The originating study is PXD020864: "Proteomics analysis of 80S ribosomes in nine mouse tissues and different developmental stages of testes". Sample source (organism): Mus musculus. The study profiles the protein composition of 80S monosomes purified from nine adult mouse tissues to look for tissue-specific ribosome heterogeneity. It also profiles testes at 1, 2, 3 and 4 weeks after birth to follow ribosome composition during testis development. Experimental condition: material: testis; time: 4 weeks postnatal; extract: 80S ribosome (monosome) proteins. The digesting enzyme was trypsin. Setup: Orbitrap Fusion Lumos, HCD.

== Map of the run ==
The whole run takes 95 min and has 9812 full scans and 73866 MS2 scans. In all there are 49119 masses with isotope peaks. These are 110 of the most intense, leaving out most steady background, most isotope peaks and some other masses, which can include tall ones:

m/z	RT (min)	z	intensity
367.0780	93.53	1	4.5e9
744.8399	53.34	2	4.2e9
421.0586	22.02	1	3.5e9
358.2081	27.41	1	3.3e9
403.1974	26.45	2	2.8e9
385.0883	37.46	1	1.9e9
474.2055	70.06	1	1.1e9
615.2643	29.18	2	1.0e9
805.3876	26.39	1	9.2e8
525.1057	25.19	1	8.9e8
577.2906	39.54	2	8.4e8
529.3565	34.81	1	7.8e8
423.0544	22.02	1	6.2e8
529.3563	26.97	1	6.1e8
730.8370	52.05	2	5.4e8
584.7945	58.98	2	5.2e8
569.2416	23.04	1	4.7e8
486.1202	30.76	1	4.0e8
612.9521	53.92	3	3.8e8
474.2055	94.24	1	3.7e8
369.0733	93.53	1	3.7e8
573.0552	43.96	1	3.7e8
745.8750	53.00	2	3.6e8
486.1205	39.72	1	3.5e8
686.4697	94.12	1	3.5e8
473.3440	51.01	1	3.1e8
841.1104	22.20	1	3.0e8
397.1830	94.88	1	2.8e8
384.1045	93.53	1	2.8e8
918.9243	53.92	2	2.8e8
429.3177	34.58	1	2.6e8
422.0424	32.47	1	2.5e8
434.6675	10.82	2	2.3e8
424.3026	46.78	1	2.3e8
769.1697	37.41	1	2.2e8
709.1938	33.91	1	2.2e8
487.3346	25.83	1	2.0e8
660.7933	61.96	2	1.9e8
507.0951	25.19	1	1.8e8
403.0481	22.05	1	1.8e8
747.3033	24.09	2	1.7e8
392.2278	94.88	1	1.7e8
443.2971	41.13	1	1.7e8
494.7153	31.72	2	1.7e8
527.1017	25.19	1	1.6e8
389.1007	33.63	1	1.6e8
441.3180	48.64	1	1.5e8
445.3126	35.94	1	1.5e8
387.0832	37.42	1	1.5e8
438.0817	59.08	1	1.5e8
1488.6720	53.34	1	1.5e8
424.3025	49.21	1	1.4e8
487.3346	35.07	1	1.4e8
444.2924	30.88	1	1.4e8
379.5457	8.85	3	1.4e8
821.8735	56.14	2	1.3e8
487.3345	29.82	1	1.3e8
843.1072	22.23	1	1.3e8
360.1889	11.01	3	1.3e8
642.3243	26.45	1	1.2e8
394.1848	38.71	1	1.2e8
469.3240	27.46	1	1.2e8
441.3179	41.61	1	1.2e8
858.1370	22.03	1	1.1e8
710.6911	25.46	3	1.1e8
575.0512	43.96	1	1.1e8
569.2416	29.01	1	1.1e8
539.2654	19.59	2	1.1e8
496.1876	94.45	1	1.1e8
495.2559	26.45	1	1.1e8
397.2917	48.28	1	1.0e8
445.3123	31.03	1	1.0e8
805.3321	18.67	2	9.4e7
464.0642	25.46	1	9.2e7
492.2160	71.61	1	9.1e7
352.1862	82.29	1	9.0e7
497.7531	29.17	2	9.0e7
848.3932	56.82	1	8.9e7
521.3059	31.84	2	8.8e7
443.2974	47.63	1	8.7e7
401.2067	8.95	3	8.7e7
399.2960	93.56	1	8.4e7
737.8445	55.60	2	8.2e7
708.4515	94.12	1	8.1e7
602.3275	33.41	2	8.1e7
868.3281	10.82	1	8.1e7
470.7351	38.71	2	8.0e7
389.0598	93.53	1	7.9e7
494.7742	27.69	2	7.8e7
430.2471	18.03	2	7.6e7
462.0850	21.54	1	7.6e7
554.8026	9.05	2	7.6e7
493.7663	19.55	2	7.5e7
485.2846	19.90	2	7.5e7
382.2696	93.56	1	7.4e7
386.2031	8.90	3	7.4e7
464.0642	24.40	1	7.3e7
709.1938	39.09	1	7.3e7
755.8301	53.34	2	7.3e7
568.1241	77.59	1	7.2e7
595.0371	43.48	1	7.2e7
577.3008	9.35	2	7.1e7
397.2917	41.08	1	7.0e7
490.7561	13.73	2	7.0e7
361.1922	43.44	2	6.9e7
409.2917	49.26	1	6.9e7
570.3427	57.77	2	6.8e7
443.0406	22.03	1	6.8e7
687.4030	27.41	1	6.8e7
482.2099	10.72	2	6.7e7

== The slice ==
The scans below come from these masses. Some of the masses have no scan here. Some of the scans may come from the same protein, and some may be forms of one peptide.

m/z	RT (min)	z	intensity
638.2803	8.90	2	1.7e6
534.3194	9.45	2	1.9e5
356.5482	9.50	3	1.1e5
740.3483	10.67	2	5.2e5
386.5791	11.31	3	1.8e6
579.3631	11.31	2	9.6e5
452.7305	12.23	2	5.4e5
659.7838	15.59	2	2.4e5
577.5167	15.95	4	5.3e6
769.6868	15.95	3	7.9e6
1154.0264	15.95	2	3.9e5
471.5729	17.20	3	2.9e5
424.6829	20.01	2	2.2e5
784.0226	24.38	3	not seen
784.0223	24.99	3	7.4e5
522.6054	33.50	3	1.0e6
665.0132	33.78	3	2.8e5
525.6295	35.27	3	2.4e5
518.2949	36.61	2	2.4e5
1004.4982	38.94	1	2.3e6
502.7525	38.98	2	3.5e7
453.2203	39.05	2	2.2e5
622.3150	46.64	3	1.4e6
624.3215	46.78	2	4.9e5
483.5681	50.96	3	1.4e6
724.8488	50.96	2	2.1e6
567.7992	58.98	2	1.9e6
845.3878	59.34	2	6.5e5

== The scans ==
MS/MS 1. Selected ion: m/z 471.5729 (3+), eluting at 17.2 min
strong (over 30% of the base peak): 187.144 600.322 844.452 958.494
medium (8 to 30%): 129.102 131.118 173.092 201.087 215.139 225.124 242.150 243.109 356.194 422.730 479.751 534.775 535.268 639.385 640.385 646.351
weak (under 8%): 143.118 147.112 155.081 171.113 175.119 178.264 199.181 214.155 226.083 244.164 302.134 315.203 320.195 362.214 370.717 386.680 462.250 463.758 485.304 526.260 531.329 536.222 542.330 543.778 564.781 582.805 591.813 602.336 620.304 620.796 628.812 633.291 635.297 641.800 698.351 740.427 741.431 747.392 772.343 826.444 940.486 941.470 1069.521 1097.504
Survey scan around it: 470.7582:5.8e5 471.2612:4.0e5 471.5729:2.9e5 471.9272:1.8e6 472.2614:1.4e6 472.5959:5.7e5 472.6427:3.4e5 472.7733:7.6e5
Interpretation: IQVEK(carb)HVSNC(cam)R (confidence 20%); (carb)-IQVEKHVSNC(cam)R (confidence 15%)
Protein: Cell growth-regulating nucleolar protein (Lyar, Q08288), if the peptide is right
Explained peaks (first sequence): {"b_2": 242.150, "b_2-NH3": 225.124, "y_4": 536.222, "y_5": 635.297, "y_1": 175.119, "y_10-NH3^2": 641.800, "y_6^2": 386.680, "y_6": 772.343, "a_2": 214.155}

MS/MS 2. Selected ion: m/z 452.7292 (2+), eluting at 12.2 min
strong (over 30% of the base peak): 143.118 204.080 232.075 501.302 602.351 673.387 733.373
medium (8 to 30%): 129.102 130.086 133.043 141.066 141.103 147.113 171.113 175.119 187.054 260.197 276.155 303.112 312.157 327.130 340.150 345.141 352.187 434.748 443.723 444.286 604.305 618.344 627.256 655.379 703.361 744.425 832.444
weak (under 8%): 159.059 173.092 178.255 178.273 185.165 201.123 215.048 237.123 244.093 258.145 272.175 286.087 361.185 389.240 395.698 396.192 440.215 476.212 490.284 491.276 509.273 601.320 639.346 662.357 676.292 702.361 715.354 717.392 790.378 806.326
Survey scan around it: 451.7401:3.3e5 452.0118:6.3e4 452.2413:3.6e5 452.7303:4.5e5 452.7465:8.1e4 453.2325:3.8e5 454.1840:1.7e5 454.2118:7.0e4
Interpretation: C(cam)AATGPSIK (confidence 99%)
Protein: Small ribosomal subunit protein RACK1 (Rack1, P68040)
Explained peaks: {"y_7": 673.387, "a_2": 204.080, "y_6": 602.351, "b_2": 232.075, "y_5": 501.302, "b_3": 303.112, "y_8": 744.425, "a_1": 133.043, "p-H2O^2": 443.723, "y_1": 147.113, "y_1-H2O": 129.102, "y_4": 444.286, "y_2": 260.197, "y_7-H2O": 655.379, "b_7-H2O": 627.256, "y_1-NH3": 130.086, "int SI": 201.123, "int AT": 173.092}

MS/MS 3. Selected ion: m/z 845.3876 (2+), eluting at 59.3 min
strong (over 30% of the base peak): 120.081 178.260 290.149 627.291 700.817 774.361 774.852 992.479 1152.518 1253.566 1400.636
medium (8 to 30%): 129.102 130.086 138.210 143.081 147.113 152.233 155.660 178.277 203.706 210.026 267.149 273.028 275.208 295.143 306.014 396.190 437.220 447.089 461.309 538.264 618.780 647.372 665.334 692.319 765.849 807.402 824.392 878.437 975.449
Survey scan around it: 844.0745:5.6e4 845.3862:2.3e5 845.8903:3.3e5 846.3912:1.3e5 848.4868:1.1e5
Interpretation: (carb)-VFFTC(cam)NAC(cam)GESVKK (confidence 90%)
Protein: Cell growth-regulating nucleolar protein (Lyar, Q08288)
Explained peaks: {"y_11": 1253.566, "b_2": 290.149, "imm(F)": 120.081, "y_10": 1152.518, "y_13^2": 774.361, "y_9": 992.479, "y_12^2": 700.817, "y_12": 1400.636, "y_11^2": 627.291, "y_7": 807.402, "y_8": 878.437, "b_1": 143.081, "y_2": 275.208, "y_6": 647.372, "y_13-NH3^2": 765.849, "y_1-H2O": 129.102, "int FF-CO": 267.149, "b_4": 538.264, "y_4": 461.309, "b_3": 437.220, "y_1": 147.113, "int FFT": 396.190, "y_9-NH3": 975.449, "int FF": 295.143, "y_11-NH3^2": 618.780, "y_1-NH3": 130.086}

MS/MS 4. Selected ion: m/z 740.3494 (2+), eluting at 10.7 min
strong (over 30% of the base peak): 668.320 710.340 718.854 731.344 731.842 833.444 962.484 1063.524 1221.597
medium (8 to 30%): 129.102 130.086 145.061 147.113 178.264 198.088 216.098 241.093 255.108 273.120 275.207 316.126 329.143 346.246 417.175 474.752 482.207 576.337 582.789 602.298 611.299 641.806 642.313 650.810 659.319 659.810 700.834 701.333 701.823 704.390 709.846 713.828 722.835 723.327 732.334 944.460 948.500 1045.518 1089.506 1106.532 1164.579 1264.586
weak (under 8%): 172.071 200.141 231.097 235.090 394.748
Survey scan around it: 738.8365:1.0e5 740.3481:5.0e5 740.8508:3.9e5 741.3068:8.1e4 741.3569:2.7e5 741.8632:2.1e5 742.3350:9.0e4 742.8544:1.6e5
Interpretation: (carb)-TNGTTEEQTEAKK (confidence 90%)
Protein: Cell growth-regulating nucleolar protein (Lyar, Q08288)
Explained peaks: {"y_9": 1063.524, "y_11": 1221.597, "y_8": 962.484, "y_12^2": 668.320, "p-NH3^2": 731.842, "p-H2O^2": 731.344, "y_7": 833.444, "y_1": 147.113, "b_3": 316.126, "y_10": 1164.579, "y_11^2": 611.299, "int NGT": 273.120, "y_12-H2O^2": 659.319, "y_11-H2O^2": 602.298, "y_5": 576.337, "y_3": 346.246, "b_2-H2O": 241.093, "y_1-H2O": 129.102, "y_12-NH3^2": 659.810, "y_9-H2O": 1045.518, "y_10^2": 582.789, "y_2": 275.207, "y_8-H2O": 944.460, "b_4": 417.175, "b_1": 145.061, "int NGT-H2O": 255.108, "y_1-NH3": 130.086, "y_6": 704.390, "int TE": 231.097, "int AK": 200.141, "int NG": 172.071}

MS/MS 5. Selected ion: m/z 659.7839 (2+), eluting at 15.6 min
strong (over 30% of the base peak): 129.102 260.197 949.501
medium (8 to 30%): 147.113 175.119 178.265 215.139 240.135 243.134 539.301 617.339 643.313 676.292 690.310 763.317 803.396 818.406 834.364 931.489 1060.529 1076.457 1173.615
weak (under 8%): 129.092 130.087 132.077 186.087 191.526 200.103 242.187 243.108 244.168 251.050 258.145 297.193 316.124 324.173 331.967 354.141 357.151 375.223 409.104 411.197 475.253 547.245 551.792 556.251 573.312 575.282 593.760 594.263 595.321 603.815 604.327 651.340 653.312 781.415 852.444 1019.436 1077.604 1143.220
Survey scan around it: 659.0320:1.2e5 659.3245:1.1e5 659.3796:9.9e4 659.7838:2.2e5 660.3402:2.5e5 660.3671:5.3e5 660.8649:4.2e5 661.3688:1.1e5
Interpretation: (carb)-AQGGQASEEGADR (confidence 40%)
Protein: Cell growth-regulating nucleolar protein (Lyar, Q08288), if the peptide is right
Explained peaks: {"y_11": 1076.457, "y_8": 834.364, "y_7": 763.317, "y_1": 175.119, "y_6": 676.292, "b_2": 243.108, "y_10": 1019.436, "y_12-H2O^2 isotope": 594.263, "y_5": 547.245, "y_12-H2O^2": 593.760, "b_6": 556.251, "b_4": 357.151}

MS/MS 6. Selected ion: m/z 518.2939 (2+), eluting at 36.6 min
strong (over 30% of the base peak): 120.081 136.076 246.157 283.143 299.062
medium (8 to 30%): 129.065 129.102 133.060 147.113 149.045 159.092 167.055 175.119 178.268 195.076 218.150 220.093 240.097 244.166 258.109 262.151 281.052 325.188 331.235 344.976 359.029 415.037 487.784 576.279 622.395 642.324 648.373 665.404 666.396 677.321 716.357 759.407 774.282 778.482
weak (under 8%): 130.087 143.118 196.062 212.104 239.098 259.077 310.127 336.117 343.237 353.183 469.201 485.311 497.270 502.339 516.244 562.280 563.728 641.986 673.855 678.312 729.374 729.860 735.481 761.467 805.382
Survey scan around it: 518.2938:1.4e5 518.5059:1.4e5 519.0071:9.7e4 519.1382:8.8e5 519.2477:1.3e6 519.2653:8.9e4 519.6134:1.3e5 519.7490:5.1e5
Interpretation: EQIYK(carb)LAK (confidence 90%)
Protein: Small ribosomal subunit protein uS15 (Rps13, P62301)
Explained peaks: {"imm(Y)": 136.076, "b_2-H2O": 240.097, "y_6": 778.482, "y_5": 665.404, "y_3": 331.235, "y_5-NH3": 648.373, "y_1-H2O": 129.102, "b_2": 258.109, "y_1": 147.113, "y_2": 218.150, "y_6-NH3": 761.467, "y_4-NH3": 485.311, "b_5^2": 353.183, "y_4": 502.339, "y_1-NH3": 130.087, "b_4-H2O": 516.244}

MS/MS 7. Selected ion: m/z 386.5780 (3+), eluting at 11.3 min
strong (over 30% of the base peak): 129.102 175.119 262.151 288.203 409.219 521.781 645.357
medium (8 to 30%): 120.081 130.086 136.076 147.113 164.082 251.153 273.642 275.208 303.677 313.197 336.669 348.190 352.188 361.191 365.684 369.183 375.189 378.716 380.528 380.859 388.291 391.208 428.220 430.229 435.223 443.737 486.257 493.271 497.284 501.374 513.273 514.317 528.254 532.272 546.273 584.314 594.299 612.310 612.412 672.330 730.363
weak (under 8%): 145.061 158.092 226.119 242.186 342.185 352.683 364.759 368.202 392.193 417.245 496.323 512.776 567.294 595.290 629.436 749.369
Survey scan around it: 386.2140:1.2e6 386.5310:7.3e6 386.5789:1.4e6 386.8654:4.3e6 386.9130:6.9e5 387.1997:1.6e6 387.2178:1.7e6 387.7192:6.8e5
Interpretation: TKEAVQLLKK (confidence 90%)
Protein: Large ribosomal subunit protein uL4 (Rpl4, Q9D8E6)
Explained peaks: {"y_1-H2O": 129.102, "y_1": 147.113, "y_4": 501.374, "y_3": 388.291, "y_5-NH3": 612.412, "b_4": 430.229, "y_1-NH3": 130.086, "y_2": 275.208, "y_5": 629.436, "y_6^2": 364.759}

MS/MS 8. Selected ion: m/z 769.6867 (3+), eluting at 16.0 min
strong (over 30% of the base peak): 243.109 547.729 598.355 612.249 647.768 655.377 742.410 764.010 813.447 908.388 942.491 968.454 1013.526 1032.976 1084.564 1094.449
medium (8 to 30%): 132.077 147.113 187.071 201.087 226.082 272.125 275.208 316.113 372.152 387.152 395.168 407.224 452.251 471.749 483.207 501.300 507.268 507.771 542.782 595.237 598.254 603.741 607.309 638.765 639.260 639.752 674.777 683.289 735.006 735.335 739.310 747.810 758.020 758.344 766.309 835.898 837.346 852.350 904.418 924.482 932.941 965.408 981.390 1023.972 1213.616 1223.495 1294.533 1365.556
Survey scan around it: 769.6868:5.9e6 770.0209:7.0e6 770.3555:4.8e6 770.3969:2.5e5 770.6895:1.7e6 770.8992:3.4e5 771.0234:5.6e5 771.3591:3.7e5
Interpretation: NQEAGHEAAGEEAAEASGPPEKK (confidence 99%)
Protein: Cell growth-regulating nucleolar protein (Lyar, Q08288)
Explained peaks: {"y_7": 742.410, "y_8": 813.447, "y_9": 942.491, "b_12^2": 612.249, "y_10": 1013.526, "y_6": 655.377, "b_2": 243.109, "y_5": 598.355, "y_21^2": 1032.976, "b_13^2": 647.768, "b_11^2": 547.729, "y_11": 1084.564, "b_11": 1094.449, "b_9": 908.388, "p-NH3^3": 764.010, "y_20^2": 968.454, "b_12": 1223.495, "b_14^2": 683.289, "b_8": 837.346, "y_19^2": 932.941, "y_2": 275.208, "b_3": 372.152, "b_13": 1294.533, "b_2-NH3": 226.082, "y_21-H2O^2": 1023.972, "b_15^2": 747.810, "b_10": 965.408, "int PPEK": 452.251, "b_12-NH3^2": 603.741, "b_13-NH3^2": 639.260, "y_12": 1213.616, "int EA": 201.087, "y_18^2": 904.418, "b_14": 1365.556, "y_1": 147.113, "y_9-H2O": 924.482, "y_4": 501.300, "b_7": 766.309, "int EAA": 272.125, "b_13-H2O^2": 638.765, "int GEE": 316.113, "y_8^2": 407.224, "y_11^2": 542.782, "b_10^2": 483.207, "int AGEE": 387.152, "y_9^2": 471.749, "y_12^2": 607.309, "y_10^2 isotope": 507.771, "y_10^2": 507.268, "int EAGH": 395.168, "b_14-NH3^2": 674.777, "int GE": 187.071, "y_17^2": 835.898}

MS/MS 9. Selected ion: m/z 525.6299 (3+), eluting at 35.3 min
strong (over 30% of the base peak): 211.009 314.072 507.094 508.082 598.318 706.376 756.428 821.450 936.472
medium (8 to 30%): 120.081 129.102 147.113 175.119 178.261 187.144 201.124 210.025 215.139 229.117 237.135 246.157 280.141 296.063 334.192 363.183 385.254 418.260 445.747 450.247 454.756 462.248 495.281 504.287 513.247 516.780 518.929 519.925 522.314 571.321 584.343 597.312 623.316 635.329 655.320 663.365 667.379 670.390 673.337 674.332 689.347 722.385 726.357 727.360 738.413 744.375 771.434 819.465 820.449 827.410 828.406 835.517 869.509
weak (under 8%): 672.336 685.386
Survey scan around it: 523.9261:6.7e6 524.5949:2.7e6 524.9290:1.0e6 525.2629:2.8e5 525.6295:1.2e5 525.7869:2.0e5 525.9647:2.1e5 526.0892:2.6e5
Interpretation: KLEAAATALATK(carb)SEK (confidence 90%)
Protein: Large ribosomal subunit protein uL4 (Rpl4, Q9D8E6)
Explained peaks: {"b_8": 756.428, "y_6": 706.376, "b_7-H2O": 667.379, "y_1-H2O": 129.102, "y_5": 635.329, "y_8^2": 445.747, "y_7": 819.465, "b_7-H2O^2": 334.192, "b_9": 869.509, "b_6": 584.343, "y_1": 147.113, "b_8-H2O": 738.413, "y_6-NH3": 689.347, "y_3": 363.183, "b_7": 685.386}

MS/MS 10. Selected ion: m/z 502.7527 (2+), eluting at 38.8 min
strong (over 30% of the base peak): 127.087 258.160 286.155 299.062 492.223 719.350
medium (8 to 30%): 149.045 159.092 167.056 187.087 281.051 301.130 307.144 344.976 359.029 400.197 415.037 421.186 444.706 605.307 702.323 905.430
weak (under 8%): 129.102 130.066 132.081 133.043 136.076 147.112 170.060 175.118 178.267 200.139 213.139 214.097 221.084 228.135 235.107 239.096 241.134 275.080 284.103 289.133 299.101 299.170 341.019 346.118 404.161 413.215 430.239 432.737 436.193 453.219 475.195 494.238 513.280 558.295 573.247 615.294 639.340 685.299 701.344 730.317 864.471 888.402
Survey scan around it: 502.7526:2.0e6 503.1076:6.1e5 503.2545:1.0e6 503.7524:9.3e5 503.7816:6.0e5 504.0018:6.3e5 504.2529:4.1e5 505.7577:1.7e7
Interpretation: VWNLANC(cam)K (confidence 99%)
Protein: Small ribosomal subunit protein RACK1 (Rack1, P68040)
Explained peaks: {"y_6": 719.350, "a_2": 258.160, "y_4": 492.223, "b_2": 286.155, "y_5": 605.307, "y_7": 905.430, "y_3": 421.186, "y_2": 307.144, "y_6-NH3": 702.323, "imm(W)": 159.092, "b_3": 400.197, "y_7-NH3^2": 444.706, "int WN": 301.130, "y_7-NH3": 888.402, "int NL": 228.135, "y_3-NH3": 404.161, "int NLA": 299.170, "y_4-NH3": 475.195, "int NL-CO": 200.139, "y_1-H2O": 129.102, "int NC(cam)": 275.080, "y_7^2": 453.219, "int NLAN": 413.215, "y_2-H2O": 289.133, "int ANC(cam)": 346.118, "b_4": 513.280, "y_1": 147.112, "imm(C(cam))": 133.043, "p-NH3^2": 494.238}

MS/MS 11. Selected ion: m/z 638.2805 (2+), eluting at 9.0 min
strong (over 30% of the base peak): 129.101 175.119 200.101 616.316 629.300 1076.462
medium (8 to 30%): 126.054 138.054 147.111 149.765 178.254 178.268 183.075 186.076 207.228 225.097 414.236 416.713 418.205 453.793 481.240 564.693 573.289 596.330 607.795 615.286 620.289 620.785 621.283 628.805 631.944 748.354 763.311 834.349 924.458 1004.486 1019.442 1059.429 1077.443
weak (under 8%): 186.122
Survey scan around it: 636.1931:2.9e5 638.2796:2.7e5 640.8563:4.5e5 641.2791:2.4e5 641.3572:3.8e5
Interpretation: AQGGQASEEGADR (confidence 99%)
Protein: Cell growth-regulating nucleolar protein (Lyar, Q08288)
Explained peaks: {"y_11": 1076.462, "y_1": 175.119, "b_2": 200.101, "y_8": 834.349, "y_7": 763.311, "b_2-NH3": 183.075, "y_10": 1019.442, "y_11-NH3": 1059.429, "y_4": 418.205}

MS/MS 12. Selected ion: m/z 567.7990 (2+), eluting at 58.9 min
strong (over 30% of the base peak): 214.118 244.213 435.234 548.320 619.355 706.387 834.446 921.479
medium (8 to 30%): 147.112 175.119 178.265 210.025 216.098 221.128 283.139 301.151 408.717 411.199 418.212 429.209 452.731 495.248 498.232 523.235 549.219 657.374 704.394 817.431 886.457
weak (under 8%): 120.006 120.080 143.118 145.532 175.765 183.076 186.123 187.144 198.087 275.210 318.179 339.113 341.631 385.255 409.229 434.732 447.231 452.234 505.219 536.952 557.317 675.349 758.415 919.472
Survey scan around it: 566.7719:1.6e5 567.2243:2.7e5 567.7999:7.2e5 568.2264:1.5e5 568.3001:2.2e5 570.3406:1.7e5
Interpretation: (carb)-GLSQSALPYR (confidence 85%)
Protein: Small ribosomal subunit protein uS15 (Rps13, P62301)
Explained peaks: {"y_3": 435.234, "y_6": 706.387, "b_2": 214.118, "y_4": 548.320, "y_8": 921.479, "y_7": 834.446, "y_5": 619.355, "b_3": 301.151, "int SQ": 216.098, "y_1": 175.119, "b_3-H2O": 283.139, "b_5-H2O": 498.232, "y_3-NH3": 418.212, "b_4": 429.209, "y_8-NH3^2": 452.731, "b_4-H2O": 411.199, "a_2": 186.123, "y_8-H2O^2": 452.234, "int SQ-H2O": 198.087}

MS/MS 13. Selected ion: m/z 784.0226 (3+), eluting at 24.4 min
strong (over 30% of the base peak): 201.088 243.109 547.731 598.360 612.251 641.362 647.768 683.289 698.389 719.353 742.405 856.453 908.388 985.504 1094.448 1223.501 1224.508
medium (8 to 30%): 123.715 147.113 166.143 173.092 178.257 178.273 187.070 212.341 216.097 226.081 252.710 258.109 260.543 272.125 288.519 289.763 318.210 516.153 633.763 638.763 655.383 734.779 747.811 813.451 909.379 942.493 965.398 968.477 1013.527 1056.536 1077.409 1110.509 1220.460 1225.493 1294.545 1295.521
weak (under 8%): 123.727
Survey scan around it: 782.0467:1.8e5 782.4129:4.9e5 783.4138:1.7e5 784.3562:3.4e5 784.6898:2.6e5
Compared with scan 8, the neutral mass is about 43.01 Da heavier. Shared peaks include scan 8's b_11^2, b_12, b_12^2, b_13, b_13^2, b_14^2, b_15^2 and y_1. Shifted by that mass: that scan's y_2 to 318.210, y_5 to 641.362, y_6 to 698.389, y_8 to 856.453, y_9 to 985.504.
Interpretation: NQEAGHEAAGEEAAEASGPPEK(carb)K (confidence 90%)
Protein: Cell growth-regulating nucleolar protein (Lyar, Q08288)
Explained peaks: {"b_12^2": 612.251, "b_13^2": 647.768, "y_5": 641.362, "y_8": 856.453, "y_6": 698.389, "b_14^2": 683.289, "b_12 isotope": 1224.508, "y_9": 985.504, "b_9": 908.388, "b_12": 1223.501, "b_2": 243.109, "b_11^2": 547.731, "int EA": 201.088, "b_11": 1094.448, "b_13": 1294.545, "b_15^2": 747.811, "int EAA": 272.125, "y_10": 1056.536, "b_10": 965.398, "y_1": 147.113, "b_11-NH3": 1077.409, "b_13-H2O^2": 638.763, "int QE": 258.109, "y_2": 318.210, "y_9-NH3": 968.477, "int ASG": 216.097, "b_2-NH3": 226.081, "int GE": 187.070, "int EA-CO": 173.092}

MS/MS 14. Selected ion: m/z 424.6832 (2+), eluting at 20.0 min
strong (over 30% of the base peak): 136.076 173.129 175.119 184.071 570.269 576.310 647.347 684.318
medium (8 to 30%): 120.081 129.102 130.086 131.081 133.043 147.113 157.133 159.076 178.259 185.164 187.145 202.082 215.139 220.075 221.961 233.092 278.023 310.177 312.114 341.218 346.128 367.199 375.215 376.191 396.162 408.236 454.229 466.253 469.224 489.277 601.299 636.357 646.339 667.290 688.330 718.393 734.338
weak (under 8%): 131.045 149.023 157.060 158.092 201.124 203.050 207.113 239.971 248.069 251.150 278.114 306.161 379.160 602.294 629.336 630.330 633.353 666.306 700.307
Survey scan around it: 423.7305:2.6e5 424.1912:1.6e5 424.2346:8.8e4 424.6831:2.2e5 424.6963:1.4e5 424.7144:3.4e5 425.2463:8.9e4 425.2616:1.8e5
Interpretation: C(cam)SFSGYK (confidence 99%)
Protein: Large ribosomal subunit protein eL24 (Rpl24, Q8BP67)
Explained peaks: {"imm(Y)": 136.076, "y_4": 454.229, "y_5": 601.299, "y_1": 147.113, "y_1-H2O": 129.102, "y_6": 688.330, "imm(F)": 120.081, "a_1": 133.043, "a_2": 220.075, "y_3": 367.199, "y_1-NH3": 130.086, "y_2": 310.177, "b_2": 248.069, "int SFSG": 379.160}

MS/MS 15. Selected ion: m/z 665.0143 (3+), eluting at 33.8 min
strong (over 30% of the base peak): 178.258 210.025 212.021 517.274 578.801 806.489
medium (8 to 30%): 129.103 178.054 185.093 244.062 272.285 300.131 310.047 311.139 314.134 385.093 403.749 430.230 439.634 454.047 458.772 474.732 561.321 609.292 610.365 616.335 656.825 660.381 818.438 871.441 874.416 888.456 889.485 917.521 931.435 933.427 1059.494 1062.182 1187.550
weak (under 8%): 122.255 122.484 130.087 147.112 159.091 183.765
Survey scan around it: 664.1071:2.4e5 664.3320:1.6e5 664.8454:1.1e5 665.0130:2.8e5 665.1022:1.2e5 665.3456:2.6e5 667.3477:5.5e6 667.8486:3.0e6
Interpretation: KDSVWGSGGGQQPVNHLVK (confidence 90%)
Protein: Programmed cell death protein 4 (Pdcd4, Q61823)
Explained peaks: {"y_7": 806.489, "b_11": 1059.494, "y_8-NH3": 917.521, "y_1-H2O": 129.103, "b_4": 430.230, "y_7^2": 403.749, "y_5": 610.365, "b_12": 1187.550, "b_10": 931.435, "b_9": 874.416, "b_3-NH3": 314.134, "int PVNHLV": 660.381, "int GGGQ": 300.131, "y_1": 147.112, "imm(W)": 159.091, "y_1-NH3": 130.087}

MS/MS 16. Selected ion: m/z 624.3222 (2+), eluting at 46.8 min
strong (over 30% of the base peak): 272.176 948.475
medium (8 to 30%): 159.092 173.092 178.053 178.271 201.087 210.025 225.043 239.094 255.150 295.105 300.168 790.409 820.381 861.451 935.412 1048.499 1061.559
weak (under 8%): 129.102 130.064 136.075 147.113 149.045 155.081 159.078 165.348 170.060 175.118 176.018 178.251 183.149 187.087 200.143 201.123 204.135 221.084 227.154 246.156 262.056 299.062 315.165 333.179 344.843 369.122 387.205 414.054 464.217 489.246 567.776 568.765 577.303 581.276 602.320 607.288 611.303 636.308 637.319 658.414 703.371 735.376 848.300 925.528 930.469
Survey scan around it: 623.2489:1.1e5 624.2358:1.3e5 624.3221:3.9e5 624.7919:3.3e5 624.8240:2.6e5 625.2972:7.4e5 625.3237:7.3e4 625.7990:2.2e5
Interpretation: WISASTINEAR (confidence 99%)
Protein: Programmed cell death protein 4 (Pdcd4, Q61823)
Explained peaks: {"y_9": 948.475, "a_2": 272.176, "int EA": 201.087, "y_7": 790.409, "y_8": 861.451, "int EA-CO": 173.092, "imm(W)": 159.092, "b_2": 300.168, "y_10": 1061.559, "y_9-H2O": 930.469, "y_6": 703.371, "y_5": 602.320, "y_2": 246.156, "b_3": 387.205, "y_1": 175.118, "int SA": 159.078, "y_4": 489.246, "int IS": 201.123}

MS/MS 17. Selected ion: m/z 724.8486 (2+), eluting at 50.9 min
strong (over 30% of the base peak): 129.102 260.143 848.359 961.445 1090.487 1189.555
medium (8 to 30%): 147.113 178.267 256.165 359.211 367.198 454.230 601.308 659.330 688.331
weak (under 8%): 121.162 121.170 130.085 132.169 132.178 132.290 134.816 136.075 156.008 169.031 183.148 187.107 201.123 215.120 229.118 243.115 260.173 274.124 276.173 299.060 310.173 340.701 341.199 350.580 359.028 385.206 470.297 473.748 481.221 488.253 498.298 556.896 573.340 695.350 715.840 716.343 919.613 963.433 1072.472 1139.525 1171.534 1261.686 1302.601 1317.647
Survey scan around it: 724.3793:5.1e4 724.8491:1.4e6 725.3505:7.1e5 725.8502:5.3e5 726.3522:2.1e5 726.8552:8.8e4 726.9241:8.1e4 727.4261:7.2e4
Compared with scan 14, this peptide measures about 600.33 Da heavier. Recurring here: scan 14's y_1, y_2, y_3, y_4 and y_6.
Interpretation: MKVELC(cam)SFSGYK (confidence 99%)
Protein: Large ribosomal subunit protein eL24 (Rpl24, Q8BP67)
Explained peaks: {"y_10": 1189.555, "y_1-H2O": 129.102, "y_9": 1090.487, "y_8": 961.445, "b_2": 260.143, "y_7": 848.359, "b_3": 359.211, "y_11^2": 659.330, "y_6": 688.331, "y_4": 454.230, "y_1": 147.113, "y_3": 367.198, "y_11": 1317.647, "y_9-H2O": 1072.472, "b_4": 488.253, "b_3-H2O": 341.199, "p-NH3^2": 716.343, "p-H2O^2": 715.840, "imm(Y)": 136.075, "b_2-NH3": 243.115, "int VE": 229.118, "y_2": 310.173, "b_10": 1139.525, "int KVEL": 470.297, "y_10-H2O": 1171.534, "y_8^2": 481.221, "int LC(cam)": 274.124, "y_1-NH3": 130.085, "int VE-CO": 201.123}

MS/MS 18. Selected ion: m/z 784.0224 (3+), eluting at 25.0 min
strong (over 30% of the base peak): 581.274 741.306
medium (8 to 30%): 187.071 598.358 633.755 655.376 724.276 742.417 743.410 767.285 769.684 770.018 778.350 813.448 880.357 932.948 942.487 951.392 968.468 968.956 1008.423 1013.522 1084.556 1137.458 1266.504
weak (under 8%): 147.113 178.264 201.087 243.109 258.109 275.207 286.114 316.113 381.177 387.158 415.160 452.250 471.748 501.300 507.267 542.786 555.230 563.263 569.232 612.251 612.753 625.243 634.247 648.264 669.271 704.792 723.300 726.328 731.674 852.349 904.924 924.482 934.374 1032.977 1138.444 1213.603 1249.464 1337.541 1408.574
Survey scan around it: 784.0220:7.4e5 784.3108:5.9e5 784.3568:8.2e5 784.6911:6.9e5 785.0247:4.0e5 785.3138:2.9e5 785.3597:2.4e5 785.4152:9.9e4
Relative to scan 8, the neutral mass is about 43.01 Da heavier. The peaks in common include that scan's y_10, y_10^2, y_11, y_11^2, y_12, y_19^2, y_20^2 and y_21^2. Moved by the same mass: that scan's b_2 to 286.114, b_3 to 415.160, b_8 to 880.357, b_9 to 951.392, b_10 to 1008.423.
Interpretation: (carb)-NQEAGHEAAGEEAAEASGPPEKK (confidence 80%)
Protein: Cell growth-regulating nucleolar protein (Lyar, Q08288), if the peptide is right
Explained peaks: {"y_8": 813.448, "y_7": 742.417, "y_9": 942.487, "y_10": 1013.522, "y_6": 655.376, "b_9": 951.392, "y_5": 598.358, "b_11": 1137.458, "b_12^2": 633.755, "p-NH3^3": 778.350, "y_19^2": 932.948, "b_8": 880.357, "b_12": 1266.504, "int GE": 187.071, "y_20^2": 968.468, "y_11": 1084.556, "b_10": 1008.423, "b_13^2": 669.271, "a_3": 387.158, "y_2": 275.207, "b_2": 286.114, "y_21^2": 1032.977, "int EA": 201.087, "b_13": 1337.541, "b_11^2": 569.232, "int PPEK": 452.250, "y_12": 1213.603, "y_10^2": 507.267, "b_14^2": 704.792, "b_3": 415.160, "b_9-NH3": 934.374, "b_12-NH3^2": 625.243, "int QE": 258.109, "int GEE": 316.113, "b_14": 1408.574, "b_12-NH3": 1249.464, "y_1": 147.113, "y_4": 501.300, "y_9-H2O": 924.482, "y_22^3": 731.674, "int GPPE": 381.177, "y_11^2": 542.786, "y_9^2": 471.748}

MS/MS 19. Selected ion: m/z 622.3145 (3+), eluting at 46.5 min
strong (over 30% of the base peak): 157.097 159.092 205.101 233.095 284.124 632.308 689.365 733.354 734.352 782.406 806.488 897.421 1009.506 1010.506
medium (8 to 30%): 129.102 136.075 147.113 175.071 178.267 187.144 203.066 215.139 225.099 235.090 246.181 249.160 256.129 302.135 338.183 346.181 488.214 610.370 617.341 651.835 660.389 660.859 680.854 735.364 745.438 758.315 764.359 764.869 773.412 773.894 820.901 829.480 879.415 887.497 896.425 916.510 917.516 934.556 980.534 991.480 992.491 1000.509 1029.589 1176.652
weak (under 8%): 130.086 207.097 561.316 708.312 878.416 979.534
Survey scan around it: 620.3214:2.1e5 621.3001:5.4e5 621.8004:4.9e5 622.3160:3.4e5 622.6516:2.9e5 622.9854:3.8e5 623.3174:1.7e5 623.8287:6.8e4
Against scan 15, this peptide measures about 128.10 Da lighter. Shared peaks include scan 15's y_1, y_5 and y_7. Shifted by that mass: that scan's b_4 to 302.135 (b_3 here).
Interpretation: DSVWGSGGGQQPVNHLVK (confidence 99%)
Protein: Programmed cell death protein 4 (Pdcd4, Q61823)
Explained peaks: {"y_7": 806.488, "y_14^2": 689.365, "y_15^2": 782.406, "b_3-H2O": 284.124, "imm(W)": 159.092, "y_1": 147.113, "y_15-NH3^2": 773.894, "b_2": 203.066, "y_5": 610.370, "y_8-NH3": 917.516, "y_13^2": 660.859, "y_12^2": 617.341, "b_3": 302.135, "y_2": 246.181, "y_1-H2O": 129.102, "a_2": 175.071, "b_4": 488.214, "y_14-NH3^2": 680.854, "y_8": 934.556, "y_11": 1176.652, "y_1-NH3": 130.086, "int PVNHL": 561.316}
Probably mixed in: TMLYTPQEMK/2 at m/z 621.30, with b_2 233.095, b_3 346.181, y_5 632.308, y_6 733.354, y_8 1009.506

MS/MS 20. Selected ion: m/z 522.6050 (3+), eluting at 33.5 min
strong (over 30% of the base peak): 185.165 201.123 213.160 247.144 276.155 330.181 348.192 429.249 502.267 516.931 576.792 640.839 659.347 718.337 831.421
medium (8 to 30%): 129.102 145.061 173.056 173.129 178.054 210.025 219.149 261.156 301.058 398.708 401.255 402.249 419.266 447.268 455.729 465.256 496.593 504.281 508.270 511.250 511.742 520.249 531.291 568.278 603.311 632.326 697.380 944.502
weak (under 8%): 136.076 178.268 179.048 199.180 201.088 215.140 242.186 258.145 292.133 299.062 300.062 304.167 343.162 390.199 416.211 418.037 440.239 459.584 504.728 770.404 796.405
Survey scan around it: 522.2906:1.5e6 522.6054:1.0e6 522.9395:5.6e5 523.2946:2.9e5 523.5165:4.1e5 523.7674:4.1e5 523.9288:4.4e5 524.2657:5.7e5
Interpretation: (carb)-ELKLENHQENLR (confidence 80%)
Protein: Cell growth-regulating nucleolar protein (Lyar, Q08288), if the peptide is right
Explained peaks: {"y_5^2": 330.181, "y_9^2": 576.792, "y_10^2": 640.839, "y_5": 659.347, "p-NH3^3": 516.931, "b_1": 173.056, "y_11^2": 697.380, "y_4": 531.291, "y_6^2": 398.708, "y_11^3": 465.256, "y_9-NH3^2": 568.278, "y_7^2": 455.729, "y_8^2": 520.249, "y_10-NH3^2": 632.326, "a_1": 145.061, "y_3": 402.249, "a_2": 258.145, "y_6": 796.405, "b_6": 770.404}

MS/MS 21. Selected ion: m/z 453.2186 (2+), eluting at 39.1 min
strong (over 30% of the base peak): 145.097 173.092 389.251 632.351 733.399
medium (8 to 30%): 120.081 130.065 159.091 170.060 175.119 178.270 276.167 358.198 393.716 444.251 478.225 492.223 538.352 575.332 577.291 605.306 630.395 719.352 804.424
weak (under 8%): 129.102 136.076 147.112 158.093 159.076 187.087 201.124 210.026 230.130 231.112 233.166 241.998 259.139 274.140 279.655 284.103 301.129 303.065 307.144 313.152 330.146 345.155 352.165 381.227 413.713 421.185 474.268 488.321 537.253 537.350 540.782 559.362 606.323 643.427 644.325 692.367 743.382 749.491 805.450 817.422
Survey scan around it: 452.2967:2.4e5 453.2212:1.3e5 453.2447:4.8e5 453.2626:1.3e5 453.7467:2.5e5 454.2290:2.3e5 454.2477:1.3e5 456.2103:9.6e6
Relative to scan 10, this peptide measures about 99.07 Da lighter. Recurring here: that scan's y_1, y_2, y_3, y_4, y_5 and y_6. Moved by the same mass: that scan's b_3 to 301.129 (b_2 here).
Interpretation: WNLANC(cam)K (confidence 90%)
Protein: Small ribosomal subunit protein RACK1 (Rack1, P68040)
Explained peaks: {"imm(W)": 159.091, "y_6": 719.352, "y_5": 605.306, "y_4": 492.223, "y_1-H2O": 129.102, "y_2": 307.144, "y_3": 421.185, "b_2-NH3": 284.103, "y_1": 147.112, "b_2": 301.129}

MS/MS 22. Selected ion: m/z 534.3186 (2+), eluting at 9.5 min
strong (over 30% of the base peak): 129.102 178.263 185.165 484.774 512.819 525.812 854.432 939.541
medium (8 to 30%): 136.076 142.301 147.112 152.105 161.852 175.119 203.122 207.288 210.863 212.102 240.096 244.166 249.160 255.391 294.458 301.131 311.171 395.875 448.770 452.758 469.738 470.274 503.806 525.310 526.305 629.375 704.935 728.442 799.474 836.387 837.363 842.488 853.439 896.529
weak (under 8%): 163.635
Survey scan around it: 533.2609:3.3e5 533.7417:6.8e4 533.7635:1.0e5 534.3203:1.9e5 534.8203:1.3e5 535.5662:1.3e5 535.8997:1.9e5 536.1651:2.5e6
Interpretation: KPNVSPK(carb)VR (confidence 85%)
Protein: Cell growth-regulating nucleolar protein (Lyar, Q08288)
Explained peaks: {"p-NH3^2": 525.812, "y_8": 939.541, "y_7": 842.488, "b_5": 526.305, "y_5": 629.375, "y_6": 728.442, "y_8^2": 470.274, "y_1": 175.119, "int PNV": 311.171}

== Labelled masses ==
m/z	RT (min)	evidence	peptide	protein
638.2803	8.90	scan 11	AQGGQASEEGADR	Lyar
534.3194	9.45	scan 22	KPNVSPK(carb)VR	Lyar
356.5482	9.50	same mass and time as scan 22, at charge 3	KPNVSPK(carb)VR	Lyar
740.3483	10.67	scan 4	(carb)-TNGTTEEQTEAKK	Lyar
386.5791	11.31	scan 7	TKEAVQLLKK	Rpl4
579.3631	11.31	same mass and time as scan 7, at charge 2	TKEAVQLLKK	Rpl4
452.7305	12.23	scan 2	C(cam)AATGPSIK	Rack1
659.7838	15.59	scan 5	(carb)-AQGGQASEEGADR (only a guess)	Lyar, if the peptide is right
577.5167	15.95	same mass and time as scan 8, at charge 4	NQEAGHEAAGEEAAEASGPPEKK	Lyar
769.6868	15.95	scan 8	NQEAGHEAAGEEAAEASGPPEKK	Lyar
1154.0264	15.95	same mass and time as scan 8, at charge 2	NQEAGHEAAGEEAAEASGPPEKK	Lyar
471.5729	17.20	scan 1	IQVEK(carb)HVSNC(cam)R (only a guess)	Lyar, if the peptide is right
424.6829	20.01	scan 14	C(cam)SFSGYK	Rpl24
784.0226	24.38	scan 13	NQEAGHEAAGEEAAEASGPPEK(carb)K	Lyar
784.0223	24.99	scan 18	(carb)-NQEAGHEAAGEEAAEASGPPEKK (uncertain)	Lyar, if the peptide is right
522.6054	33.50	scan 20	(carb)-ELKLENHQENLR (uncertain)	Lyar, if the peptide is right
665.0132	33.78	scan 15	KDSVWGSGGGQQPVNHLVK	Pdcd4
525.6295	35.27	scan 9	KLEAAATALATK(carb)SEK	Rpl4
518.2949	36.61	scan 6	EQIYK(carb)LAK	Rps13
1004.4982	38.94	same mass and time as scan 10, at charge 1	VWNLANC(cam)K	Rack1
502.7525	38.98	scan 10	VWNLANC(cam)K	Rack1
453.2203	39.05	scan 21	WNLANC(cam)K	Rack1
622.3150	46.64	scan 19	DSVWGSGGGQQPVNHLVK	Pdcd4
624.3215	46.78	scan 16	WISASTINEAR	Pdcd4
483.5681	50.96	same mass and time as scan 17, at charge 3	MKVELC(cam)SFSGYK	Rpl24
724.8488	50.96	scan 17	MKVELC(cam)SFSGYK	Rpl24
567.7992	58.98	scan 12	(carb)-GLSQSALPYR	Rps13
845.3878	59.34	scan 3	(carb)-VFFTC(cam)NAC(cam)GESVKK	Lyar

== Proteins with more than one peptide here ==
- Scans 2, 10 and 21: 3 peptides of Small ribosomal subunit protein RACK1 (Rack1, P68040). These scans cover residues 176-183 and 249-257 of its 317 residues.
- Scans 3, 4, 8, 11, 13 and 22: 5 peptides of Cell growth-regulating nucleolar protein (Lyar, Q08288). These scans cover residues 2-15, 87-95, 171-183, 223-245 and 247-259 of its 388 residues. Scans 1, 5, 18 and 20 may belong here too.
- Scans 6 and 12: 2 peptides of Small ribosomal subunit protein uS15 (Rps13, P62301). These scans cover residues 10-19 and 35-42 of its 151 residues.
- Scans 7 and 9: 2 peptides of Large ribosomal subunit protein uL4 (Rpl4, Q9D8E6). These scans cover residues 164-173 and 353-367 of its 419 residues.
- Scans 14 and 17: 2 peptides of Large ribosomal subunit protein eL24 (Rpl24, Q8BP67). These scans cover residues 1-12 of its 157 residues.
- Scans 15, 16 and 19: 3 peptides of Programmed cell death protein 4 (Pdcd4, Q61823). These scans cover residues 44-54 and 311-329 of its 469 residues.